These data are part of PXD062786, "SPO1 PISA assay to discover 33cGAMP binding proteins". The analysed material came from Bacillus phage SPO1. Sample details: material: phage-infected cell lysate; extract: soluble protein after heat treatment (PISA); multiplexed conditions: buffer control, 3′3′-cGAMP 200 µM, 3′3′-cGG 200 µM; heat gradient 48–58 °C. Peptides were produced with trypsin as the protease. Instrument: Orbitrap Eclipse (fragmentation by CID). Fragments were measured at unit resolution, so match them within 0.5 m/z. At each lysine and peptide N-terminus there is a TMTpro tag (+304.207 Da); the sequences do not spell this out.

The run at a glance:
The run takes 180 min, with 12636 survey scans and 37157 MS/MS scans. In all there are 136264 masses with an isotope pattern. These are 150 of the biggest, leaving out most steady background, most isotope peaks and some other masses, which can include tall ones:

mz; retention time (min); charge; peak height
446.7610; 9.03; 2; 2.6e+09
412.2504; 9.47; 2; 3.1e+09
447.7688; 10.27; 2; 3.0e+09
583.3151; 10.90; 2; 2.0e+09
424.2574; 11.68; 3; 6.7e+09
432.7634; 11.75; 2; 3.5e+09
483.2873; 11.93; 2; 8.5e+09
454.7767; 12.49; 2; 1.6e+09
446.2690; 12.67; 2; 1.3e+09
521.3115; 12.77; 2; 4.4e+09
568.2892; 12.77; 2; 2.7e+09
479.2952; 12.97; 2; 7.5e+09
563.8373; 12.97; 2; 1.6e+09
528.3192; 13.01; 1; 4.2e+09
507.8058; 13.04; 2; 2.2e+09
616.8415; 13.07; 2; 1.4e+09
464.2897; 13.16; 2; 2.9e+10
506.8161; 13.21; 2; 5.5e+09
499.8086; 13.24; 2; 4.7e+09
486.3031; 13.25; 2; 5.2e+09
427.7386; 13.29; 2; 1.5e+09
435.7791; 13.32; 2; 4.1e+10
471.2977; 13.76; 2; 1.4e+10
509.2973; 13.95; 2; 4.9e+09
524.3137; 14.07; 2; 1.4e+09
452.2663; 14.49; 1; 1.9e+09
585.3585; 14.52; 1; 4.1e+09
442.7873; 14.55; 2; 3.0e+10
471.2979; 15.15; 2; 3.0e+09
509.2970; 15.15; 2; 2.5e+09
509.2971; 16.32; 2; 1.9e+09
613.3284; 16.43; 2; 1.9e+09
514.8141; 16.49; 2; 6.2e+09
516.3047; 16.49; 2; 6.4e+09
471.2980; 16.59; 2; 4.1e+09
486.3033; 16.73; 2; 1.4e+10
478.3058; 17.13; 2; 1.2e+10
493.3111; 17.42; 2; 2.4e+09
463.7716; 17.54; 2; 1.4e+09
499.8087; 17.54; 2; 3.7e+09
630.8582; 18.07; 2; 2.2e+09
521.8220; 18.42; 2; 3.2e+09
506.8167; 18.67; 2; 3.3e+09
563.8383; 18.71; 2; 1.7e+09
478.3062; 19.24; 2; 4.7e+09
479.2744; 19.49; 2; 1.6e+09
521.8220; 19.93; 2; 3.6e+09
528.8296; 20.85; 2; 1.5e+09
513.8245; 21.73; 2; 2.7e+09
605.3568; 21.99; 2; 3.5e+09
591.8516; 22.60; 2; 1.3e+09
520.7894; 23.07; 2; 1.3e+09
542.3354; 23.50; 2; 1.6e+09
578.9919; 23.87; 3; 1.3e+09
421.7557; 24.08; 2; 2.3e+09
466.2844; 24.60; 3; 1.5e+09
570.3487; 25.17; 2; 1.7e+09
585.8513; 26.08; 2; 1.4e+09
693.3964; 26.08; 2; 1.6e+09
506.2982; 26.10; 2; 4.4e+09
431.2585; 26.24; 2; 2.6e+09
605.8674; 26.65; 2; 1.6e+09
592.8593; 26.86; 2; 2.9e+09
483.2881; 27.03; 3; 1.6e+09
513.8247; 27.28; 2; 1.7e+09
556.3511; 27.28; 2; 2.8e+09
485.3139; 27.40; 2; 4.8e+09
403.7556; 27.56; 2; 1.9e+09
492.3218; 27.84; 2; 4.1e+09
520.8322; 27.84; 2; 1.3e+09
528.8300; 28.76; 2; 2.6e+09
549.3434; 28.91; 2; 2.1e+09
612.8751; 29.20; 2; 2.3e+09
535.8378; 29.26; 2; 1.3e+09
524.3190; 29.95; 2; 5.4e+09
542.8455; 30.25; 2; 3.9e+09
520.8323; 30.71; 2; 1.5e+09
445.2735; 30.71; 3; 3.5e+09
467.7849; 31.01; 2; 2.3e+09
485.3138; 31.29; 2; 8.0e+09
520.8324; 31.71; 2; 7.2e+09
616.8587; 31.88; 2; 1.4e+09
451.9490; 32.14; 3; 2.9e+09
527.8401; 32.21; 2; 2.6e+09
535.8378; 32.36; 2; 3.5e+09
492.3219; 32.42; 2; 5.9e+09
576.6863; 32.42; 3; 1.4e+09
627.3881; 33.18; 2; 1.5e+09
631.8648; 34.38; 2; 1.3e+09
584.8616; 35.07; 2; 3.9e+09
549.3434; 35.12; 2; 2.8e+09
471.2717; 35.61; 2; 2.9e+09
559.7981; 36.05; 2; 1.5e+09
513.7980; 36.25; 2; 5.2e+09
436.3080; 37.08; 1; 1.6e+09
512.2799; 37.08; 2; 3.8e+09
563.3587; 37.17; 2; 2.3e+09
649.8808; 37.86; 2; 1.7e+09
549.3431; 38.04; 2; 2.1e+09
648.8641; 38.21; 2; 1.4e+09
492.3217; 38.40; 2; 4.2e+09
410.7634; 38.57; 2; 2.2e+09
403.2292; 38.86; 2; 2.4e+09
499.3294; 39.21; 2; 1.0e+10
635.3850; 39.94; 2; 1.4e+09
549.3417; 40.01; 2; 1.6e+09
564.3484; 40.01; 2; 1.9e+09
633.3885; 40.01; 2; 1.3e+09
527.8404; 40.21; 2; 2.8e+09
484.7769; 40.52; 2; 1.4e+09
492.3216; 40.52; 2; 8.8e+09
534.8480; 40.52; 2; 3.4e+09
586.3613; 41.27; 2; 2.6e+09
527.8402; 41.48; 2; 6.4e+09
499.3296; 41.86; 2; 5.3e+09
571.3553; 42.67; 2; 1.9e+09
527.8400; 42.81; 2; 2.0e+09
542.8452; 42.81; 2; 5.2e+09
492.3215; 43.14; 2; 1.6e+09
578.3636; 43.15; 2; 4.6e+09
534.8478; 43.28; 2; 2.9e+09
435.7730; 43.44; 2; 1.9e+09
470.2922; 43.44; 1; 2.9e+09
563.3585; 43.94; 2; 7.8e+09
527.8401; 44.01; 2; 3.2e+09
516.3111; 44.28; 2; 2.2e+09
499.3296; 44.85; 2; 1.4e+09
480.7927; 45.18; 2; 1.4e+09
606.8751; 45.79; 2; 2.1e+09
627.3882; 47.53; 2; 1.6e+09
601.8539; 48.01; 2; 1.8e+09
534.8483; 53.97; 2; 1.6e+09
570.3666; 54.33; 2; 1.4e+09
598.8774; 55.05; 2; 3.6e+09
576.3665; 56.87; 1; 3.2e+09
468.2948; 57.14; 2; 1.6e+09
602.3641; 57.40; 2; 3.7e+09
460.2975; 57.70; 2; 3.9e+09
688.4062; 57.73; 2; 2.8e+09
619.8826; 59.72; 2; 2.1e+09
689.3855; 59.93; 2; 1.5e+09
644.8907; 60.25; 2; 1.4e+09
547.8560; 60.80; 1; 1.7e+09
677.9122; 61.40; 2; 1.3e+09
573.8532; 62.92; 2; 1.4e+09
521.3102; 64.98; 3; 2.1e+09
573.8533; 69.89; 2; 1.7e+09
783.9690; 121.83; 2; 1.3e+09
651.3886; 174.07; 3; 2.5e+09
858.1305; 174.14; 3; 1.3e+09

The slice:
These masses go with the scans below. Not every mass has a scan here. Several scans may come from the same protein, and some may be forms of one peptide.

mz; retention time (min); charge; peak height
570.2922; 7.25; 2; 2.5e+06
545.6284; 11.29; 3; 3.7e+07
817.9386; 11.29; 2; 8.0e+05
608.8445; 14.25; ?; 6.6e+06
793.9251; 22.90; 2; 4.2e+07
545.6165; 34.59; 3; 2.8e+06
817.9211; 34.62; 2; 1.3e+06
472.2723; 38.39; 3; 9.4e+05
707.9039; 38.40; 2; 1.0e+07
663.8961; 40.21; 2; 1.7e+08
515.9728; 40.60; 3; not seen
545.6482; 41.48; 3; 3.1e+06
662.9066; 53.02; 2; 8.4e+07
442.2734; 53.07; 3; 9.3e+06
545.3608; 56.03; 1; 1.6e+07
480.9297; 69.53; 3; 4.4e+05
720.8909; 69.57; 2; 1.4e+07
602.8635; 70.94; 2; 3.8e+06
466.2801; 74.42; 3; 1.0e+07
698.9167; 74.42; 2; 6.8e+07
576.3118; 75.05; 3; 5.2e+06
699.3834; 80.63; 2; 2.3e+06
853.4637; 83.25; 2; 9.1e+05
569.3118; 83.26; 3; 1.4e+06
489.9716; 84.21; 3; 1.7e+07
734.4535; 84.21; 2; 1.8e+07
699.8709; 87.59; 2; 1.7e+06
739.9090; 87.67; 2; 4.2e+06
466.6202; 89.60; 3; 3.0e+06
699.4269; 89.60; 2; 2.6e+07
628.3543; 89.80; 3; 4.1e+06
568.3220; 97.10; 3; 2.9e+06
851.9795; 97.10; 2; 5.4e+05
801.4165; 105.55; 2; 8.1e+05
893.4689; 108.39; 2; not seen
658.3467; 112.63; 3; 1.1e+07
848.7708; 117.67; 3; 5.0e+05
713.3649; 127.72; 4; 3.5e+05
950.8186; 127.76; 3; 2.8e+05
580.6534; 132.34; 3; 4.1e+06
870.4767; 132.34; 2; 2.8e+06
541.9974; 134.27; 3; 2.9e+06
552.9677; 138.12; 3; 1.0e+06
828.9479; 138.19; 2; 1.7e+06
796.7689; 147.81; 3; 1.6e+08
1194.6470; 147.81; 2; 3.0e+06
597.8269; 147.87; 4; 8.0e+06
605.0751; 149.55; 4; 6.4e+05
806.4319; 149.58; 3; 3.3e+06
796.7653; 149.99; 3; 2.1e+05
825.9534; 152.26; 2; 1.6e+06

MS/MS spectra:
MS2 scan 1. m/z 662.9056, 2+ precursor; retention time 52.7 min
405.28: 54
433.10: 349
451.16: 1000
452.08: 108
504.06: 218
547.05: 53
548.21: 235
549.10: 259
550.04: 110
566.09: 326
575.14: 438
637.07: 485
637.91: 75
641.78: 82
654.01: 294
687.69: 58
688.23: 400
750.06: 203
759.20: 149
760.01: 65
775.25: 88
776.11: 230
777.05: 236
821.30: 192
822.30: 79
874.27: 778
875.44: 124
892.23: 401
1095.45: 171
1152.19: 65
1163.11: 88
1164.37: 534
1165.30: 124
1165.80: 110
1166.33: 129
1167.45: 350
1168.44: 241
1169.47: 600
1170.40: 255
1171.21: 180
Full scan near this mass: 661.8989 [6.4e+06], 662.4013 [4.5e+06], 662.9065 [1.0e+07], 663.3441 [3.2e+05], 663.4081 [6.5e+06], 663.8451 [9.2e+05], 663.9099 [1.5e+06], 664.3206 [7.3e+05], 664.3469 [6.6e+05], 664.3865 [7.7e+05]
Fragment annotation: y(1) 451.16, y(2) 566.09, y(3) 637.07, y(5) 821.30, y(6) 892.23, b(1) 433.10, b(2) 504.06, b(3) 575.14, b(4) 688.23, b(5) 759.20, b(6) 874.27, y(2)-H2O 548.21, y(2)-NH3 549.10, a(3) 547.05, parent-H2O(2+) 654.01, y(1) 13C 452.08, y(2)-NH3 13C 550.04, y(3) 13C 637.91, b(5) 13C 760.01, y(5) 13C 822.30, b(6) 13C 875.44
Shortlist: {"QAAIADK": "99%"}

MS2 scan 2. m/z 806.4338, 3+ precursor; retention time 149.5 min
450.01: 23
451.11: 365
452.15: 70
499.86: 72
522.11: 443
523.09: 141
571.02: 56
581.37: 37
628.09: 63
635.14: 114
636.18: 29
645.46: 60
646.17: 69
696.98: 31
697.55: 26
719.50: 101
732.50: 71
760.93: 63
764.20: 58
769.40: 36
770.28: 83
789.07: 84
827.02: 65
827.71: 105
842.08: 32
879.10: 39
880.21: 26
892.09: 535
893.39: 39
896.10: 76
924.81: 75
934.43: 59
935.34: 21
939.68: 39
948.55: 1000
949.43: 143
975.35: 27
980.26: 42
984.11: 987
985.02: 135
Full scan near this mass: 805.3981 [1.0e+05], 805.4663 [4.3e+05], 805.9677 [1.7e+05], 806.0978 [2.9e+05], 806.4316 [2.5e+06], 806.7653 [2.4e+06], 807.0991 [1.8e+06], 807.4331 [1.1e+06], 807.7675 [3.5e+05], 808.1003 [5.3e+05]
Fragment annotation: y(1) 451.11, y(2) 522.11, y(3) 635.14, y(4) 764.20, b(9)(2+) 719.50, b(10)(2+) 770.28, b(11)(2+) 827.71, b(12)(2+) 892.09, b(13)(2+) 948.55, b(14)(2+) 984.11, y(1) 13C 452.15, y(2) 13C 523.09, y(3) 13C 636.18
Shortlist: {"THIENVYEFTDELAK": "99%"}

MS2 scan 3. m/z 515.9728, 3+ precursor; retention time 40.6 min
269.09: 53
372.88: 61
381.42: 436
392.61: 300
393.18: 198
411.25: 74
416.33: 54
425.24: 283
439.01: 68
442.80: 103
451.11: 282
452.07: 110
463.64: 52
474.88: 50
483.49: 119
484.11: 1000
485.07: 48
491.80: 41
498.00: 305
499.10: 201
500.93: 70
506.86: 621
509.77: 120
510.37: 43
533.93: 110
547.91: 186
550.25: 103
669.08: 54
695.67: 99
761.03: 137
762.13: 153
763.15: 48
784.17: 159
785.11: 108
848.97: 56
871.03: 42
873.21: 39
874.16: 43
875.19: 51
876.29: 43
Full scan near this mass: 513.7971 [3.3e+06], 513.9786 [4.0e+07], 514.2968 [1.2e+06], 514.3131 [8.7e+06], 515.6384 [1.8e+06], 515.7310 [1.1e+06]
Fragment annotation: none
Shortlist: unidentified

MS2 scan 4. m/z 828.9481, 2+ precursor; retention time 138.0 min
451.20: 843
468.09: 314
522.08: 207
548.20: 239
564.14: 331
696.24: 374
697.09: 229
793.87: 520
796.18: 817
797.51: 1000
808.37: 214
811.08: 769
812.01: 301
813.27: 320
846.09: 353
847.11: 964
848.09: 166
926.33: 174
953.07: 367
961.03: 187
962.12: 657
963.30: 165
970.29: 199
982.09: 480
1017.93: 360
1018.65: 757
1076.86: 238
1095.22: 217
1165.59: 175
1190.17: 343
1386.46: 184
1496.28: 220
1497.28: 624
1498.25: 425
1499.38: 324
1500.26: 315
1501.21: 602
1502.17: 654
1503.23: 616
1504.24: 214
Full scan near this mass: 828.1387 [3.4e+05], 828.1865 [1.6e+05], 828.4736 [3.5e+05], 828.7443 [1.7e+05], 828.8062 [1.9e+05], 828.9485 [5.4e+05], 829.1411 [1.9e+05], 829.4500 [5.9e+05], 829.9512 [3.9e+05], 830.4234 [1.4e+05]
Fragment annotation: y(8) 846.09, y(9) 961.03, b(1) 468.09, b(3) 696.24, b(4) 811.08, b(8) 1165.59, b(4) 13C 812.01
Shortlist: {"YLDDAVLAGYPR": "90%"}

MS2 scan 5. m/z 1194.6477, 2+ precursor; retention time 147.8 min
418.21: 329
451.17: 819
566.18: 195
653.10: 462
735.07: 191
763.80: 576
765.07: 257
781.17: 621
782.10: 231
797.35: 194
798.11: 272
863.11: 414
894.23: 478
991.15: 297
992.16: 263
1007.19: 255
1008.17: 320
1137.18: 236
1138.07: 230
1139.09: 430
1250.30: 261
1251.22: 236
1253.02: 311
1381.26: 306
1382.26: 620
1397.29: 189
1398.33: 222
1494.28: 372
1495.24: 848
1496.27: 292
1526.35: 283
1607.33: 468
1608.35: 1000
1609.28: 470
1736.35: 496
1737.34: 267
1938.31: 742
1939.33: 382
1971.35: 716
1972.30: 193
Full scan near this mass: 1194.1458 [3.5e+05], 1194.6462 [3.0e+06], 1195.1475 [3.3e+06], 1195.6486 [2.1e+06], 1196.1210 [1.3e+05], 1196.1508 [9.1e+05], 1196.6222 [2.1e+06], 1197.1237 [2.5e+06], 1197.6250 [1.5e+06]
Fragment annotation: y(1) 451.17, y(2) 566.18, y(3) 653.10, y(4) 781.17, y(5) 894.23, y(6) 1007.19, y(8) 1250.30, y(10)(2+) 763.80, b(1) 418.21, b(5) 863.11, b(6) 991.15, y(4) 13C 782.10, y(8) 13C 1251.22
Shortlist: {"ITTNEQFNELIQSDK": "99%"}

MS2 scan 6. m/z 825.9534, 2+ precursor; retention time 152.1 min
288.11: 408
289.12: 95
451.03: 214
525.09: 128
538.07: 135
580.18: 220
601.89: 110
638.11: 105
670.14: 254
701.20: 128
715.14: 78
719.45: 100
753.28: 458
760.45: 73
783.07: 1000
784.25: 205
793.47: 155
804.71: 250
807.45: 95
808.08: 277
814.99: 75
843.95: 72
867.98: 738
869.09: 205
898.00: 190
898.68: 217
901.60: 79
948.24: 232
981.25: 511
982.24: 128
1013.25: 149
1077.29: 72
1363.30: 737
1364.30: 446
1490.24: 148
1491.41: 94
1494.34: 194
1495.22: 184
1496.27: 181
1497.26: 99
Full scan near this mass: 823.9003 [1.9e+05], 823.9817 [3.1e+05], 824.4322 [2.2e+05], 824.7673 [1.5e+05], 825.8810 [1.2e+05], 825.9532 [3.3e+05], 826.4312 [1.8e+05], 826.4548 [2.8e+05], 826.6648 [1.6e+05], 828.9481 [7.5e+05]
Fragment annotation: y(2) 288.11, y(6) 670.14, y(7) 783.07, y(9) 1013.25, b(2) 525.09, b(3) 638.11, b(4) 753.28, b(5) 867.98, b(6) 981.25, b(10) 1363.30, y(7) 13C 784.25, b(5) 13C 869.09, b(6) 13C 982.24, b(10) 13C 1364.30
Shortlist: {"GYLDDIPVADIR": "99%"}

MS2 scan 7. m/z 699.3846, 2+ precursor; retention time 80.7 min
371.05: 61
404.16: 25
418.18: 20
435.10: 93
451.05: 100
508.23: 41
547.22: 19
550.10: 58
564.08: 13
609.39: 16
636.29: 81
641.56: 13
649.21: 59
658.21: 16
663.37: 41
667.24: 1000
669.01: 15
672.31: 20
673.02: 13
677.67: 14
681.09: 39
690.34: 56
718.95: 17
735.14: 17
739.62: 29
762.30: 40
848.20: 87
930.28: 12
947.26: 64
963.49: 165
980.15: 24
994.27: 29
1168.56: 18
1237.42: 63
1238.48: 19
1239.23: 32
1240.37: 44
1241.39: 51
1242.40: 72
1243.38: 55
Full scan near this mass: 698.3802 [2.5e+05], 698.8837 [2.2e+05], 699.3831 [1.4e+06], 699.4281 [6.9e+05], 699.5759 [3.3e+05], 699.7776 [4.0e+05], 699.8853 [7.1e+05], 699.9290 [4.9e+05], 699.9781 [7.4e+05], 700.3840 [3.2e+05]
Fragment annotation: none
Shortlist: unassigned

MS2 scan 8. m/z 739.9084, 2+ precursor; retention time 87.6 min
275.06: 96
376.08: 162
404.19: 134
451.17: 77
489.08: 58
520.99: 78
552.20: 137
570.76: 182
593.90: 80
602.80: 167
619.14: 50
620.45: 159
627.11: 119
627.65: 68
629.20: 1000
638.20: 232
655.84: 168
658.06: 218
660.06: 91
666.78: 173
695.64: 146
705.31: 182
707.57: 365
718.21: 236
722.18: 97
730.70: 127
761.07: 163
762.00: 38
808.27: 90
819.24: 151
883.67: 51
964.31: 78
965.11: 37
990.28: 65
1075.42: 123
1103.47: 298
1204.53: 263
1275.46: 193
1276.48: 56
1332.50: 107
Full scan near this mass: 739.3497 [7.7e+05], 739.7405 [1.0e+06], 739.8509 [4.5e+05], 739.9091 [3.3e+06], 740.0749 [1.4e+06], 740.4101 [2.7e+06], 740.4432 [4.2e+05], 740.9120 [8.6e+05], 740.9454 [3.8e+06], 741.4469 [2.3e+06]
Fragment annotation: y(3) 275.06, y(5) 489.08, y(7) 660.06, y(8) 761.07, y(11) 1075.42, b(1) 404.19, b(3) 619.14, b(4) 718.21, b(5) 819.24, b(7) 990.28, b(8) 1103.47, b(9) 1204.53, b(10) 1275.46, b(11) 1332.50, y(4) or a(1) 376.08, parent-H2O(2+) 730.70, y(8) 13C 762.00, b(10) 13C 1276.48
Shortlist: {"VSQVTGNLTAGQ": "99%"}

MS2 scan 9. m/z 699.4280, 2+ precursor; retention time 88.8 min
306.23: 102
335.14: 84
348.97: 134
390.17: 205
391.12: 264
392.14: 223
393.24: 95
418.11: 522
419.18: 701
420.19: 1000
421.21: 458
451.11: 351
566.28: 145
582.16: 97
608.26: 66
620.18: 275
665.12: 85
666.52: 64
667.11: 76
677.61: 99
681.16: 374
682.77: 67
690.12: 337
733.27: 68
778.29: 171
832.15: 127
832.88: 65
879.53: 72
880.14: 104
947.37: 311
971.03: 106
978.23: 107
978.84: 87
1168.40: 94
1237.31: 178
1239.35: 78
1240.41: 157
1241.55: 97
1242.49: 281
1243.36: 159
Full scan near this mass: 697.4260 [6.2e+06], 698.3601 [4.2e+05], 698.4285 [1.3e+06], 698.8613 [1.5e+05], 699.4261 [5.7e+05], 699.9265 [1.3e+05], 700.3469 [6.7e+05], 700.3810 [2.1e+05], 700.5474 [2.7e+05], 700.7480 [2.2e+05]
Fragment annotation: y(1) 451.11, y(2) 566.28, y(3) 665.12, y(4) 778.29, y(6) 978.23, b(1) 420.19, b(3) 620.18, b(4) 733.27, b(5) 832.15, b(6) 947.37, parent-H2O(2+) 690.12
Shortlist: {"DTVLVDK": "95%"}

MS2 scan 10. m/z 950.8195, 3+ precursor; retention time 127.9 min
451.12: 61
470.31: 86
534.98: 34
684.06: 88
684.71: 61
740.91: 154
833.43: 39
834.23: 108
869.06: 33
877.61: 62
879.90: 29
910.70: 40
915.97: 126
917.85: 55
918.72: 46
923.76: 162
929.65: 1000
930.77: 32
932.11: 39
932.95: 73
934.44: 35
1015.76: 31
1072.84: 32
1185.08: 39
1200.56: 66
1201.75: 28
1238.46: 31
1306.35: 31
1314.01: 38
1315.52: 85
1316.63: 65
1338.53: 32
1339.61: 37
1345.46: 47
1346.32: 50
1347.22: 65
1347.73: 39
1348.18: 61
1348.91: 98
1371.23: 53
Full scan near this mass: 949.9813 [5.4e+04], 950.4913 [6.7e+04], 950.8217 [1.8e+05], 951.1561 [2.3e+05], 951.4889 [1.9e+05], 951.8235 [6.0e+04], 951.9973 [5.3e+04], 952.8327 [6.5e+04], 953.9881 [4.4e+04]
Fragment annotation: b(3)(2+) 470.31, b(4)(2+) 534.98, b(8)(2+) 740.91, b(10)(2+) 834.23, b(11)(2+) 877.61, b(14)(2+) 1072.84
Shortlist: {"SKDELGELGESFNEM(ox)GQSLR": "99%"}

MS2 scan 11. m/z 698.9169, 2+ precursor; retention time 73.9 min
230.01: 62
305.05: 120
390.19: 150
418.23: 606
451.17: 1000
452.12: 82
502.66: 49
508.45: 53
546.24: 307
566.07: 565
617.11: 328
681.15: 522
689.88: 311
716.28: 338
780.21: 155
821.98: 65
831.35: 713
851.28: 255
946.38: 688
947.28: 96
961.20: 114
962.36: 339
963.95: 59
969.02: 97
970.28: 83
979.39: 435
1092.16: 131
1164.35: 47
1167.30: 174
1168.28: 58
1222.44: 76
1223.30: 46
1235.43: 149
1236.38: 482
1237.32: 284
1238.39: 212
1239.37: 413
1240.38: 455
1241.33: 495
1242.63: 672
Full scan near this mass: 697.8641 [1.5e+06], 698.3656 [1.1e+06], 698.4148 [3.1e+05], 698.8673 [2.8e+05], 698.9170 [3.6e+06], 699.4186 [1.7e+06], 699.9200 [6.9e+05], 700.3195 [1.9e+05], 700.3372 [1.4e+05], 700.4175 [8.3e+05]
Fragment annotation: y(1) 451.17, y(2) 566.07, y(3) 681.15, y(4) 780.21, y(5) 851.28, y(6) 979.39, b(1) 418.23, b(2) 546.24, b(3) 617.11, b(4) 716.28, b(5) 831.35, b(6) 946.38, y(6)-NH3 962.36, a(1) 390.19, parent-H2O(2+) 689.88, y(1) 13C 452.12, b(6) 13C 947.28
Shortlist: {"IQAVDDK": "99%"}

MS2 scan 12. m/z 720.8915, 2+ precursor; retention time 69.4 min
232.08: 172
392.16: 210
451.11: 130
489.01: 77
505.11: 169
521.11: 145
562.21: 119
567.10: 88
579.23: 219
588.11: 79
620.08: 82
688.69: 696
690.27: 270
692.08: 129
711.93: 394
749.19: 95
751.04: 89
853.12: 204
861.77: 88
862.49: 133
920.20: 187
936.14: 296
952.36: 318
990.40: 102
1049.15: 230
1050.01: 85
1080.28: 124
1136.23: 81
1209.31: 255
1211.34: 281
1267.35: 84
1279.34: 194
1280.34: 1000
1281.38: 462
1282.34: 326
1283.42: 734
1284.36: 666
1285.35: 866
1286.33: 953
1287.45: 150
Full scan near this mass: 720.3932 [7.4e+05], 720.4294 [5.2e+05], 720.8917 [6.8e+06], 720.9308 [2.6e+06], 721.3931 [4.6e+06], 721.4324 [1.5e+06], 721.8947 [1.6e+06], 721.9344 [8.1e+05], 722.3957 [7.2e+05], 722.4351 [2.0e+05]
Fragment annotation: y(2) 232.08, y(4) 489.01, y(5) 588.11, y(6) 751.04, y(8) 936.14, y(9) 1049.15, b(1) 392.16, b(2) 505.11, b(3) 562.21, b(4) 690.27, b(5) 853.12, b(6) 952.36, b(7) 1080.28, b(8) 1209.31, parent-H2O(2+) 711.93, y(9) 13C 1050.01
Shortlist: {"SLGQYVQEGR": "99%"}

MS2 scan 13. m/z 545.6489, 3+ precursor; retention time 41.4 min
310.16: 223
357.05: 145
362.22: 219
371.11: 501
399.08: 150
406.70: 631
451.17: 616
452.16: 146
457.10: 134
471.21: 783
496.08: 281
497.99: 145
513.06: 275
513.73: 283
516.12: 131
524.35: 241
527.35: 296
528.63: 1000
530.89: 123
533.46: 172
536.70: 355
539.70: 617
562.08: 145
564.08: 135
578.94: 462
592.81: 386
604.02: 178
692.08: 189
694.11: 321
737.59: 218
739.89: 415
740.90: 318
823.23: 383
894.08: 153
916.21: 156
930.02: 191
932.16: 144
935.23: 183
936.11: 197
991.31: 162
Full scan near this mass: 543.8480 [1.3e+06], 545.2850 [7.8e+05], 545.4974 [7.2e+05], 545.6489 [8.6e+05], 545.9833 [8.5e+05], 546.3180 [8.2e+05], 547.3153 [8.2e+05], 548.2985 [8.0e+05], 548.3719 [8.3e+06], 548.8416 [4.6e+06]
Fragment annotation: y(1) 451.17, y(2) 578.94, y(3) 694.11, y(4) 823.23, y(5) 894.08, y(6)(2+) 516.12, b(3) 604.02, b(4)(2+) 371.11, b(5)(2+) 406.70, b(6)(2+) 471.21, b(7)(2+) 528.63, b(8)(2+) 592.81, y(2)-NH3 562.08, b(4)-H2O(2+) 362.22, parent-H2O(3+) 539.70, y(1) 13C 452.16
Shortlist: {"IVSHAEDQK": "99%"}

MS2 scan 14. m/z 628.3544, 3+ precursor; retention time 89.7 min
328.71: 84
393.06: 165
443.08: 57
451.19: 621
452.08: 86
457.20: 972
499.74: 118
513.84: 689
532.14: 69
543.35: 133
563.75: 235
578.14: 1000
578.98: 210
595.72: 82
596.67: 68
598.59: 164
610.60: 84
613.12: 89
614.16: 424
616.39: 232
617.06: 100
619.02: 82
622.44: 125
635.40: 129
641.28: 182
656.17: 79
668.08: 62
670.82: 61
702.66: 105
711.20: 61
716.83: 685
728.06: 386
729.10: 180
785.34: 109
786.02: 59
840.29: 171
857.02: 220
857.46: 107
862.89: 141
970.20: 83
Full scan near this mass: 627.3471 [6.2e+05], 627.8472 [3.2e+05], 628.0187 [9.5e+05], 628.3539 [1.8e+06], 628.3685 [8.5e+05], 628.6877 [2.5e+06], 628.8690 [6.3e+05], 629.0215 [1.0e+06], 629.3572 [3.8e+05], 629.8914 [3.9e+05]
Fragment annotation: y(1) 451.19, y(3) 728.06, y(4) 857.46, y(8)(2+) 670.82, b(2) 543.35, b(3) 656.17, b(3)(2+) 328.71, b(4) 785.34, b(4)(2+) 393.06, b(5)(2+) 457.20, b(6)(2+) 513.84, b(7)(2+) 578.14, b(8)(2+) 635.40, b(9)(2+) 716.83, y(3)-NH3 711.20, y(4)-NH3 840.29, y(2) or y(7)(2+) 614.16, parent-H2O(3+) 622.44, y(1) 13C 452.08, y(3) 13C 729.10
Shortlist: {"THLEQLENYK": "99%"}

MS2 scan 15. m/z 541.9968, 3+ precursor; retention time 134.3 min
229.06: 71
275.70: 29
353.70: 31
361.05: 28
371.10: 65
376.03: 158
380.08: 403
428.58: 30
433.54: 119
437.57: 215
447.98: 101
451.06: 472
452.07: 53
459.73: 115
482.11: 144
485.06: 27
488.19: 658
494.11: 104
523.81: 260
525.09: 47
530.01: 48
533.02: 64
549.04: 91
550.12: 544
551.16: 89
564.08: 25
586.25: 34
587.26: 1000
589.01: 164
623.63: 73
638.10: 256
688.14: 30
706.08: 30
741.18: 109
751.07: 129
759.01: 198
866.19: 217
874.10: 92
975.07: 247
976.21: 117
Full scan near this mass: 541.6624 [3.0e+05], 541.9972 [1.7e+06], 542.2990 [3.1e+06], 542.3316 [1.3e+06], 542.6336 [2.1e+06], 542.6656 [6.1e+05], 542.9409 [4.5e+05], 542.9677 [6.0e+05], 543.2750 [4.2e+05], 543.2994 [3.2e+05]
Fragment annotation: y(1) 451.06, y(2) 550.12, y(2)(2+) 275.70, y(4) 706.08, y(4)(2+) 353.70, b(5)(2+) 459.73, b(6)(2+) 488.19, b(8)(2+) 587.26, y(1) 13C 452.07, y(2) 13C 551.16
Shortlist: {"ELELEGVVK": "40%"}

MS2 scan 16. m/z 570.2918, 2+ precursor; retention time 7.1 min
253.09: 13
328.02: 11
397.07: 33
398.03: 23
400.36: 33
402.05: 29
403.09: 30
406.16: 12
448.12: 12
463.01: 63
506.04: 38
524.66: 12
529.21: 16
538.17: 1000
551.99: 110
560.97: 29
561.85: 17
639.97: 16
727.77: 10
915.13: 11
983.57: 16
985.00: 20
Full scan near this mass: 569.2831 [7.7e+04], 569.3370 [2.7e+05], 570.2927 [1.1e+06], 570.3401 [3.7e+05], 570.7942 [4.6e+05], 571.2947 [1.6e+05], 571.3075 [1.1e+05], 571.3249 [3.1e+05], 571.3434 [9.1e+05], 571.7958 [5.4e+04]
Fragment annotation: y(3) 403.09
Shortlist: {"TM(ox)SPNNR": "40%"}

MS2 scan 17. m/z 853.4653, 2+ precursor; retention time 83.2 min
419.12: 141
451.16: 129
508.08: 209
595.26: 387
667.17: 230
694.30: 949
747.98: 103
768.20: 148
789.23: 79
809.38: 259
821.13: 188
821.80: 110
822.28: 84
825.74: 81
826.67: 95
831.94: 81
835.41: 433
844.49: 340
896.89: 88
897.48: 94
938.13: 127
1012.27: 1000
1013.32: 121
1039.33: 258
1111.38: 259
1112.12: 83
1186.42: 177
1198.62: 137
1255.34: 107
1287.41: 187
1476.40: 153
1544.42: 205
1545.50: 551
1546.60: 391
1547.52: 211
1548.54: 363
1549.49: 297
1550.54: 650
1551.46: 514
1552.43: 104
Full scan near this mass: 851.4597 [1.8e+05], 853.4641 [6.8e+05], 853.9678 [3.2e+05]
Fragment annotation: y(1) 451.16, y(2) 508.08, y(3) 595.26, y(4) 694.30, y(5) 809.38, y(6) 938.13, y(7) 1039.33, y(8) 1186.42, y(9) 1287.41, b(1) 419.12, b(3) 667.17, b(4) 768.20, b(5) 897.48, b(6) 1012.27, b(7) 1111.38, b(8) 1198.62, b(9) 1255.34, parent-H2O(2+) 844.49, b(6) 13C 1013.32
Shortlist: {"NTFTEDVSGK": "99%"}

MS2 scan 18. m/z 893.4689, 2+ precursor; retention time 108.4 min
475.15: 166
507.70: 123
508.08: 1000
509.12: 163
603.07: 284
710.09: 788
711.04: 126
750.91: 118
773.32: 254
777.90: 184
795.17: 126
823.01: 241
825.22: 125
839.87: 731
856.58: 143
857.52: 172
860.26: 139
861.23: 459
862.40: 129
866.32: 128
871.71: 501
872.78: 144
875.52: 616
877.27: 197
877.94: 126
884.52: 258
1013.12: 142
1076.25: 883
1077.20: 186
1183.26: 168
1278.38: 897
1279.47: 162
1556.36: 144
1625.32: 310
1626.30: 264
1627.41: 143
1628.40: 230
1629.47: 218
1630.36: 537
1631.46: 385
Fragment annotation: y(4) 508.08, y(6) 710.09, y(7) 825.22, y(9) 1013.12, y(11) 1183.26, b(2) 475.15, b(3) 603.07, b(5) 773.32, b(6) 860.26, b(8) 1076.25, b(10) 1278.38, parent-H2O(2+) 884.52, y(4) 13C 509.12, y(6) 13C 711.04, b(8) 13C 1077.20, b(10) 13C 1279.47
Shortlist: {"GLQGLSTDSDYGLR": "99%"}

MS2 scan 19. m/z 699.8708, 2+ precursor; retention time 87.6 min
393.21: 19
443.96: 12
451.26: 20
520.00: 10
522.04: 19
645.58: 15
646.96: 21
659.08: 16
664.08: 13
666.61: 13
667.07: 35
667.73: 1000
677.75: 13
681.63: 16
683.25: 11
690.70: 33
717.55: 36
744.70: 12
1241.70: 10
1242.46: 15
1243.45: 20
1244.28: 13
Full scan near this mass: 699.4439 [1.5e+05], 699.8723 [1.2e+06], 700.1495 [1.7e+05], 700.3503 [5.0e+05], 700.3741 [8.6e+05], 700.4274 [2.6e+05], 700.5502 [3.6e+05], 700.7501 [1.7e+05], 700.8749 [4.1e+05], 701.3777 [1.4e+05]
Fragment annotation: parent-H2O(2+) 690.70
Shortlist: {"NTPM(ox)LEAFR": "90%"}

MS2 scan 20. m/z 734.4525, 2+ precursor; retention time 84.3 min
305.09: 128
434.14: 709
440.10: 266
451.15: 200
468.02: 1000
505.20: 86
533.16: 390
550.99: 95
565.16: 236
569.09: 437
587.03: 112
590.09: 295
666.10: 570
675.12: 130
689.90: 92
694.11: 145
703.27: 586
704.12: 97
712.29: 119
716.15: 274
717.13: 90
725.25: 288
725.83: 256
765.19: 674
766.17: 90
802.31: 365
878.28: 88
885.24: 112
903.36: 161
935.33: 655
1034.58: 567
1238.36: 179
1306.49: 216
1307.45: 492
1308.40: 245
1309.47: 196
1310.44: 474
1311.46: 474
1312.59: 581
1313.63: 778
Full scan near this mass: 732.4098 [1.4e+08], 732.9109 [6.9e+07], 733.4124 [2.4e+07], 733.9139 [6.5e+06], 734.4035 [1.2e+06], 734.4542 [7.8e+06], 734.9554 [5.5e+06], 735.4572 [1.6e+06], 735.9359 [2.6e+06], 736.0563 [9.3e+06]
Fragment annotation: y(1) 451.15, y(2) 565.16, y(3) 666.10, y(4) 765.19, y(5) 878.28, y(5)(2+) 440.10, y(6) 935.33, y(6)(2+) 468.02, y(7) 1034.58, b(1) 434.14, b(2) 533.16, b(3) 590.09, b(4) 703.27, b(5) 802.31, b(6) 903.36, b(6)-H2O 885.24, a(2) 505.20, parent-H2O(2+) 725.25, b(4) 13C 704.12, y(4) 13C 766.17
Shortlist: {"EVGIVTNK": "99%"}

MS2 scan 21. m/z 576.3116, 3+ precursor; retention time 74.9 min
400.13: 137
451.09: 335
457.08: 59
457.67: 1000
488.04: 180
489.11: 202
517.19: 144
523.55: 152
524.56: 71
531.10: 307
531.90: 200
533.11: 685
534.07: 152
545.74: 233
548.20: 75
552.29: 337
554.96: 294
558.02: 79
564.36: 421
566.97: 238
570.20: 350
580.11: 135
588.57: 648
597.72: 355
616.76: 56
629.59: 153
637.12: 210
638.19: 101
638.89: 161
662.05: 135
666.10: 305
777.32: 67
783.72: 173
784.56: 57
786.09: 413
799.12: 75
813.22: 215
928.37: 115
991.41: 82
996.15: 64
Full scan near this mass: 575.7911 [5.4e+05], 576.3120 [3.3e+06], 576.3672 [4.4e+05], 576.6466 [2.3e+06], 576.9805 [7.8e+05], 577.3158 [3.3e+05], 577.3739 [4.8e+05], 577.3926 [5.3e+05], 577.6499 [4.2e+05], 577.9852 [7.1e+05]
Fragment annotation: y(1) 451.09, y(2) 552.29, y(3) 666.10, y(4) 813.22, y(5) 928.37, y(7)(2+) 597.72, b(3) 662.05, b(4) 799.12, b(4)(2+) 400.13, b(5)(2+) 457.67, b(6)(2+) 531.10, b(7)(2+) 588.57, b(8)(2+) 638.89, b(8)-H2O(2+) 629.59, b(2) or y(6)(2+) 533.11, parent-H2O(3+) 570.20
Shortlist: {"IDEHDFNTK": "99%"}

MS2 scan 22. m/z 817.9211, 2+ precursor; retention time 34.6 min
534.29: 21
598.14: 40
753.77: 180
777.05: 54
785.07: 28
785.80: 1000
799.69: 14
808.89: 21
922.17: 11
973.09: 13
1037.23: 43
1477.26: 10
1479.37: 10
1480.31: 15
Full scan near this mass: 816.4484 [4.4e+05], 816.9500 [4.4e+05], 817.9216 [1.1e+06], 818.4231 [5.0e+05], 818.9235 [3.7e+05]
Fragment annotation: y(2) 598.14, b(5) 922.17, b(6) 1037.23, parent-H2O(2+) 808.89
Shortlist: {"M(ox)INNEDM(ox)K": "90%"}

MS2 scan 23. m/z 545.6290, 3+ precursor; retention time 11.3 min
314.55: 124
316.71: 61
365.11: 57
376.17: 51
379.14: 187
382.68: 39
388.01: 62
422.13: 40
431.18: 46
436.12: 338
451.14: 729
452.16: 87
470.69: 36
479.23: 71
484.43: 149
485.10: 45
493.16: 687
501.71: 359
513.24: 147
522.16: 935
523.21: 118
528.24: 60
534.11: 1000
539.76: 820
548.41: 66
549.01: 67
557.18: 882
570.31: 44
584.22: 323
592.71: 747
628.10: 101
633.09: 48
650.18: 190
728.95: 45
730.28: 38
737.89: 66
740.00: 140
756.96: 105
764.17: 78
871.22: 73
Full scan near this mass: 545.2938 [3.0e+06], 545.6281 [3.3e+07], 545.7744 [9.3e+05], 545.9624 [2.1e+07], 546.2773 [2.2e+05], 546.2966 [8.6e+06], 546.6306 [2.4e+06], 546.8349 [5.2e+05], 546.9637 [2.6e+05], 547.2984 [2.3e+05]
Fragment annotation: y(1) 451.14, y(2) 522.16, y(3) 650.18, y(4) 764.17, y(4)(2+) 382.68, b(1) 376.17, b(2) 513.24, b(3) 628.10, b(3)(2+) 314.55, b(4)(2+) 379.14, b(5) 871.22, b(5)(2+) 436.12, b(6)(2+) 493.16, b(7)(2+) 557.18, b(8)(2+) 592.71, a(2) 485.10, b(6)-H2O(2+) or b(6)-NH3(2+) 484.43, parent-H2O(3+) 539.76, y(1) 13C 452.16, y(2) 13C 523.21
Shortlist: {"AHDENNQAK": "99%"}

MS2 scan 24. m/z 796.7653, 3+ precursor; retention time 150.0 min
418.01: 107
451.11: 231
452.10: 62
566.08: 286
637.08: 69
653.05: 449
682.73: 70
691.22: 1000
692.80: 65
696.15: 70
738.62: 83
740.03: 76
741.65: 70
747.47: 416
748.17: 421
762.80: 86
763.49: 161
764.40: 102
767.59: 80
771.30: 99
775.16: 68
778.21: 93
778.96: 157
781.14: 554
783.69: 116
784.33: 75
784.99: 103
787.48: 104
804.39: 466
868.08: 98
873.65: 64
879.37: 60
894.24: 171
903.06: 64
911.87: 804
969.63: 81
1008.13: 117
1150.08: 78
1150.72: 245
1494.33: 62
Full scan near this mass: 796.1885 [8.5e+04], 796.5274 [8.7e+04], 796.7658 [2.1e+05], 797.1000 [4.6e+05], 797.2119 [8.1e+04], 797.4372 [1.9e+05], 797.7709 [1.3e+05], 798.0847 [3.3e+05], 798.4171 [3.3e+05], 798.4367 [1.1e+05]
Same neutral mass as scan 5, in a different charge state, but 2 min later. The peaks in common include scan 5's b(1), y(1), y(2), y(3), y(4), y(5) and y(10)(2+).
Fragment annotation: y(1) 451.11, y(2) 566.08, y(3) 653.05, y(4) 781.14, y(5) 894.24, y(10)(2+) 763.49, b(1) 418.01, b(9)(2+) 691.22, b(10)(2+) 748.17, b(11)(2+) 804.39, b(12)(2+) 868.08, b(13)(2+) 911.87, b(14)(2+) 969.63, b(10)-H2O(2+) 738.62, y(1) 13C 452.10
Shortlist: {"ITTNEQFNELIQSDK": "99%"}

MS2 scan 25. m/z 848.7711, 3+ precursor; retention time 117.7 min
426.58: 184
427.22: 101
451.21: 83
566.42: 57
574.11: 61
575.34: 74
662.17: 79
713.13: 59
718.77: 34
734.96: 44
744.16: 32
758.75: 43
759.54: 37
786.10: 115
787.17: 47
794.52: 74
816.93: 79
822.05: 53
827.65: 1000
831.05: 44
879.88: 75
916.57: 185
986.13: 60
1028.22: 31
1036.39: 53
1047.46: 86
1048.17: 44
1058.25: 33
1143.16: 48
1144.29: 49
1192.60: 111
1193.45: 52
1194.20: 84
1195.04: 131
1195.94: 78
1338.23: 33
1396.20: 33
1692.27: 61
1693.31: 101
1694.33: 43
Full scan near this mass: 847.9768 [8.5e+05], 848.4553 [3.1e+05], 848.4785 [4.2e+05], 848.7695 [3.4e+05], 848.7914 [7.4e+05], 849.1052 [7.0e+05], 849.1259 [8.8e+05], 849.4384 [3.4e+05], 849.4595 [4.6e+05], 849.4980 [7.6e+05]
Fragment annotation: y(7) 786.10, b(11)(2+) 758.75, b(13)(2+) 879.88, b(15)(2+) 986.13, a(2) 451.21, y(7) 13C 787.17
Shortlist: {"SSQM(ox)LIQVGHDIEPDQLASR": "90%"}

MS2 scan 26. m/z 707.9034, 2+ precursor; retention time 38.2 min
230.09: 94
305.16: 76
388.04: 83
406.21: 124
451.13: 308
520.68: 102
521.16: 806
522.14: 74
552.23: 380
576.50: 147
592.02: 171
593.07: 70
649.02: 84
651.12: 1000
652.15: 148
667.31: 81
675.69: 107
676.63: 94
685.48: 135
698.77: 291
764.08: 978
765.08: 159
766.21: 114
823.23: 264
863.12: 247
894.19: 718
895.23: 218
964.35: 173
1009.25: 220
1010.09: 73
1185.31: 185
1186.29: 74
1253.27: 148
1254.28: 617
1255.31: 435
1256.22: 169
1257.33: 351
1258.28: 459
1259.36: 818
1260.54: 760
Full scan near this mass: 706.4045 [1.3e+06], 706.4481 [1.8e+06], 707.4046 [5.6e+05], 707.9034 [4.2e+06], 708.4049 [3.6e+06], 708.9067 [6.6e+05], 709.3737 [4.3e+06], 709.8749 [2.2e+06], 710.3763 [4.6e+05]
Fragment annotation: y(1) 451.13, y(2) 552.23, y(3) 651.12, y(5) 823.23, y(6) 894.19, y(7) 1009.25, b(1) 406.21, b(2) 521.16, b(3) 592.02, b(4) 649.02, b(5) 764.08, b(6) 863.12, b(7) 964.35, parent-H2O(2+) 698.77, b(2) 13C 522.14, b(3) 13C 593.07, y(3) 13C 652.15, b(5) 13C 765.08, y(6) 13C 895.23, y(7) 13C 1010.09
Shortlist: {"TDAGDVTK": "99%"}

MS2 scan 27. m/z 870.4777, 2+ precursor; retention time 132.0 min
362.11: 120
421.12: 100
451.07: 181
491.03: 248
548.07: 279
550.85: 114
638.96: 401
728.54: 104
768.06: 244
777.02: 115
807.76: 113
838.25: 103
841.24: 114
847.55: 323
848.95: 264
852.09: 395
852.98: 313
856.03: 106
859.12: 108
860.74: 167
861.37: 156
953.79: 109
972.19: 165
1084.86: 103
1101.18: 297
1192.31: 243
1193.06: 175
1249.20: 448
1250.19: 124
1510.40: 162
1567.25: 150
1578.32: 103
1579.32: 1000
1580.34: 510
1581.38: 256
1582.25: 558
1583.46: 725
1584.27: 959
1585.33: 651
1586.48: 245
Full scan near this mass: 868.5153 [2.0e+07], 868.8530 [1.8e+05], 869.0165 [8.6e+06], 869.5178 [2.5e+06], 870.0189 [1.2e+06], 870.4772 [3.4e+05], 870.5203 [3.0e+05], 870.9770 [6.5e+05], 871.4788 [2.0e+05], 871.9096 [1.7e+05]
Fragment annotation: y(5) 638.96, y(6) 768.06, y(10) 1192.31, y(11) 1249.20, b(1) 362.11, b(2) 491.03, b(3) 548.07, b(6) 859.12, b(7) 972.19, b(8) 1101.18, b(6)-H2O 841.24, parent-H2O(2+) 861.37, y(11) 13C 1250.19
Shortlist: {"GEGPTLIETISYR": "99%"}

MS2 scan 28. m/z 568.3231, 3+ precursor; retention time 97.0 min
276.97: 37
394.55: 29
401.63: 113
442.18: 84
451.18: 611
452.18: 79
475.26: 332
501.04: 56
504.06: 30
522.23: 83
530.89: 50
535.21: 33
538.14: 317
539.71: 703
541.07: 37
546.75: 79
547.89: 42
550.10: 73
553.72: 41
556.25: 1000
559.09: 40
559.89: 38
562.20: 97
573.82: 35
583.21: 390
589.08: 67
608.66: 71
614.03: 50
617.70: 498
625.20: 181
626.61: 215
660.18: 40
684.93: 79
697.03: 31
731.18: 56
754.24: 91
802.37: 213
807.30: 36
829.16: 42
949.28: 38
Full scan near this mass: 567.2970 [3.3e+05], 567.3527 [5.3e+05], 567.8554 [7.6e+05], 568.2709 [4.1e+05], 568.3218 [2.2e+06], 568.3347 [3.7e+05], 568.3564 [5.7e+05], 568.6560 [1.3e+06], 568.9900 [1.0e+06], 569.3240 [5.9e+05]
Fragment annotation: y(1) 451.18, y(2) 538.14, y(3) 625.20, y(4) 754.24, y(7)(2+) 522.23, b(3) 660.18, b(4) 731.18, b(5) 802.37, b(5)(2+) 401.63, b(6) 949.28, b(6)(2+) 475.26, b(7)(2+) 539.71, b(8)(2+) 583.21, b(9)(2+) 626.61, y(5)-H2O(2+) 442.18, b(9)-H2O(2+) 617.70, parent-H2O(3+) 562.20, y(1) 13C 452.18
Shortlist: {"IIEAAM(ox)ESSK": "99%"}

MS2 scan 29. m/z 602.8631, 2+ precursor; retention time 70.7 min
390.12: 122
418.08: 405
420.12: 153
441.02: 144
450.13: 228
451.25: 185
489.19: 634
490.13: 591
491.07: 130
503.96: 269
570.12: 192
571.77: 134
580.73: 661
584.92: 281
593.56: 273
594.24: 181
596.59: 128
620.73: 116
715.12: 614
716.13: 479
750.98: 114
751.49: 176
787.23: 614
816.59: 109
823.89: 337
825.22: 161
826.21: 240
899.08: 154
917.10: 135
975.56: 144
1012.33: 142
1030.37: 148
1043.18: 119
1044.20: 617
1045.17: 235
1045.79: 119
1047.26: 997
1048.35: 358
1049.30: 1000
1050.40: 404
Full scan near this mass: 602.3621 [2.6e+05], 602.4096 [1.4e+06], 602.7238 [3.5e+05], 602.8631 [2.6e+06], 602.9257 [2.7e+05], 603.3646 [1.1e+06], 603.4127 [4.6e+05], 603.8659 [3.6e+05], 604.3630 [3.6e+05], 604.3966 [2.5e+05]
Fragment annotation: y(4) 490.13, y(7) 787.23, b(1) 418.08, b(2) 489.19, b(4) 715.12, b(7) 1030.37, b(7)-H2O 1012.33, a(1) 390.12, parent-H2O(2+) 593.56, y(4) 13C 491.07
Shortlist: {"LAPETTIR": "99%"}

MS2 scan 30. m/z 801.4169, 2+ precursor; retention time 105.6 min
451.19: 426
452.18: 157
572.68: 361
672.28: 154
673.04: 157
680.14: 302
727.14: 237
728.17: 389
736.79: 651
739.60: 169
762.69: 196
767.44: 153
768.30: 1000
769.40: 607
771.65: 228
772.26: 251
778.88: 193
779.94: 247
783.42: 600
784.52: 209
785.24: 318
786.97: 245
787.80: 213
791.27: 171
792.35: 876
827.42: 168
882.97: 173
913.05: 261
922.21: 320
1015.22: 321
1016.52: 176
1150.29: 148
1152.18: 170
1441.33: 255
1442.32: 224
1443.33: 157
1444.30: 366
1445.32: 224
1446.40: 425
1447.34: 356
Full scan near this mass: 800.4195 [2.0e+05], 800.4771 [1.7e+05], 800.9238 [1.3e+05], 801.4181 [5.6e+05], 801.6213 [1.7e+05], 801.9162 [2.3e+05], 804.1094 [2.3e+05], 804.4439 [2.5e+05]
Fragment annotation: none
Shortlist: not identified

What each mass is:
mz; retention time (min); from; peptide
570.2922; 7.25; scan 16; TM(ox)SPNNR (only a guess)
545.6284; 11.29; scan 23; AHDENNQAK
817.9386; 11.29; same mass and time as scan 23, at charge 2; AHDENNQAK
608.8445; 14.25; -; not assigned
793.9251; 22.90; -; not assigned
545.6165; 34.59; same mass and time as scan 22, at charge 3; M(ox)INNEDM(ox)K
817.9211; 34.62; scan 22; M(ox)INNEDM(ox)K
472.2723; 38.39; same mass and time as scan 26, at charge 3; TDAGDVTK
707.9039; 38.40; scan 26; TDAGDVTK
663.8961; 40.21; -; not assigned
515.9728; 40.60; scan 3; not assigned
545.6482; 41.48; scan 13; IVSHAEDQK
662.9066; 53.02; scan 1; QAAIADK
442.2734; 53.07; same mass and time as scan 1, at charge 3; QAAIADK
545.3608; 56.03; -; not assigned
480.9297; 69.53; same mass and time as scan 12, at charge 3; SLGQYVQEGR
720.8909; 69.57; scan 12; SLGQYVQEGR
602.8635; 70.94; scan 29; LAPETTIR
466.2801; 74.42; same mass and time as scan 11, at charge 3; IQAVDDK
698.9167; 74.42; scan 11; IQAVDDK
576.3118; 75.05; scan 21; IDEHDFNTK
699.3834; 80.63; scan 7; not assigned
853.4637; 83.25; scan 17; NTFTEDVSGK
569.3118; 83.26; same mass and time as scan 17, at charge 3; NTFTEDVSGK
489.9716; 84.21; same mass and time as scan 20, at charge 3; EVGIVTNK
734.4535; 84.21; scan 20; EVGIVTNK
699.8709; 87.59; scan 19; NTPM(ox)LEAFR
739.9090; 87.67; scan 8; VSQVTGNLTAGQ
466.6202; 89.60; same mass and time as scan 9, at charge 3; DTVLVDK
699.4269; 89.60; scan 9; DTVLVDK
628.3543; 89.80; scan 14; THLEQLENYK
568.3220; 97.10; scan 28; IIEAAM(ox)ESSK
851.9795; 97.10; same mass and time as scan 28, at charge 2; IIEAAM(ox)ESSK
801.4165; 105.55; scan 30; not assigned
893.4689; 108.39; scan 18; GLQGLSTDSDYGLR
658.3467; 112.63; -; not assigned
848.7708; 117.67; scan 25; SSQM(ox)LIQVGHDIEPDQLASR
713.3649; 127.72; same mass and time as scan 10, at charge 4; SKDELGELGESFNEM(ox)GQSLR
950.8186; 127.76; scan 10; SKDELGELGESFNEM(ox)GQSLR
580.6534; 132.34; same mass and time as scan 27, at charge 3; GEGPTLIETISYR
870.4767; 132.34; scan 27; GEGPTLIETISYR
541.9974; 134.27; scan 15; ELELEGVVK (only a guess)
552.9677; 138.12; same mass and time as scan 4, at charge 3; YLDDAVLAGYPR
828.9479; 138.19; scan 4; YLDDAVLAGYPR
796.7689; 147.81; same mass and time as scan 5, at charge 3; ITTNEQFNELIQSDK
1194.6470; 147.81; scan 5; ITTNEQFNELIQSDK
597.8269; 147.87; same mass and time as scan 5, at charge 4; ITTNEQFNELIQSDK
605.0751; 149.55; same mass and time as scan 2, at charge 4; THIENVYEFTDELAK
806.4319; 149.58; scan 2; THIENVYEFTDELAK
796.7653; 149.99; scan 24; ITTNEQFNELIQSDK
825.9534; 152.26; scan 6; GYLDDIPVADIR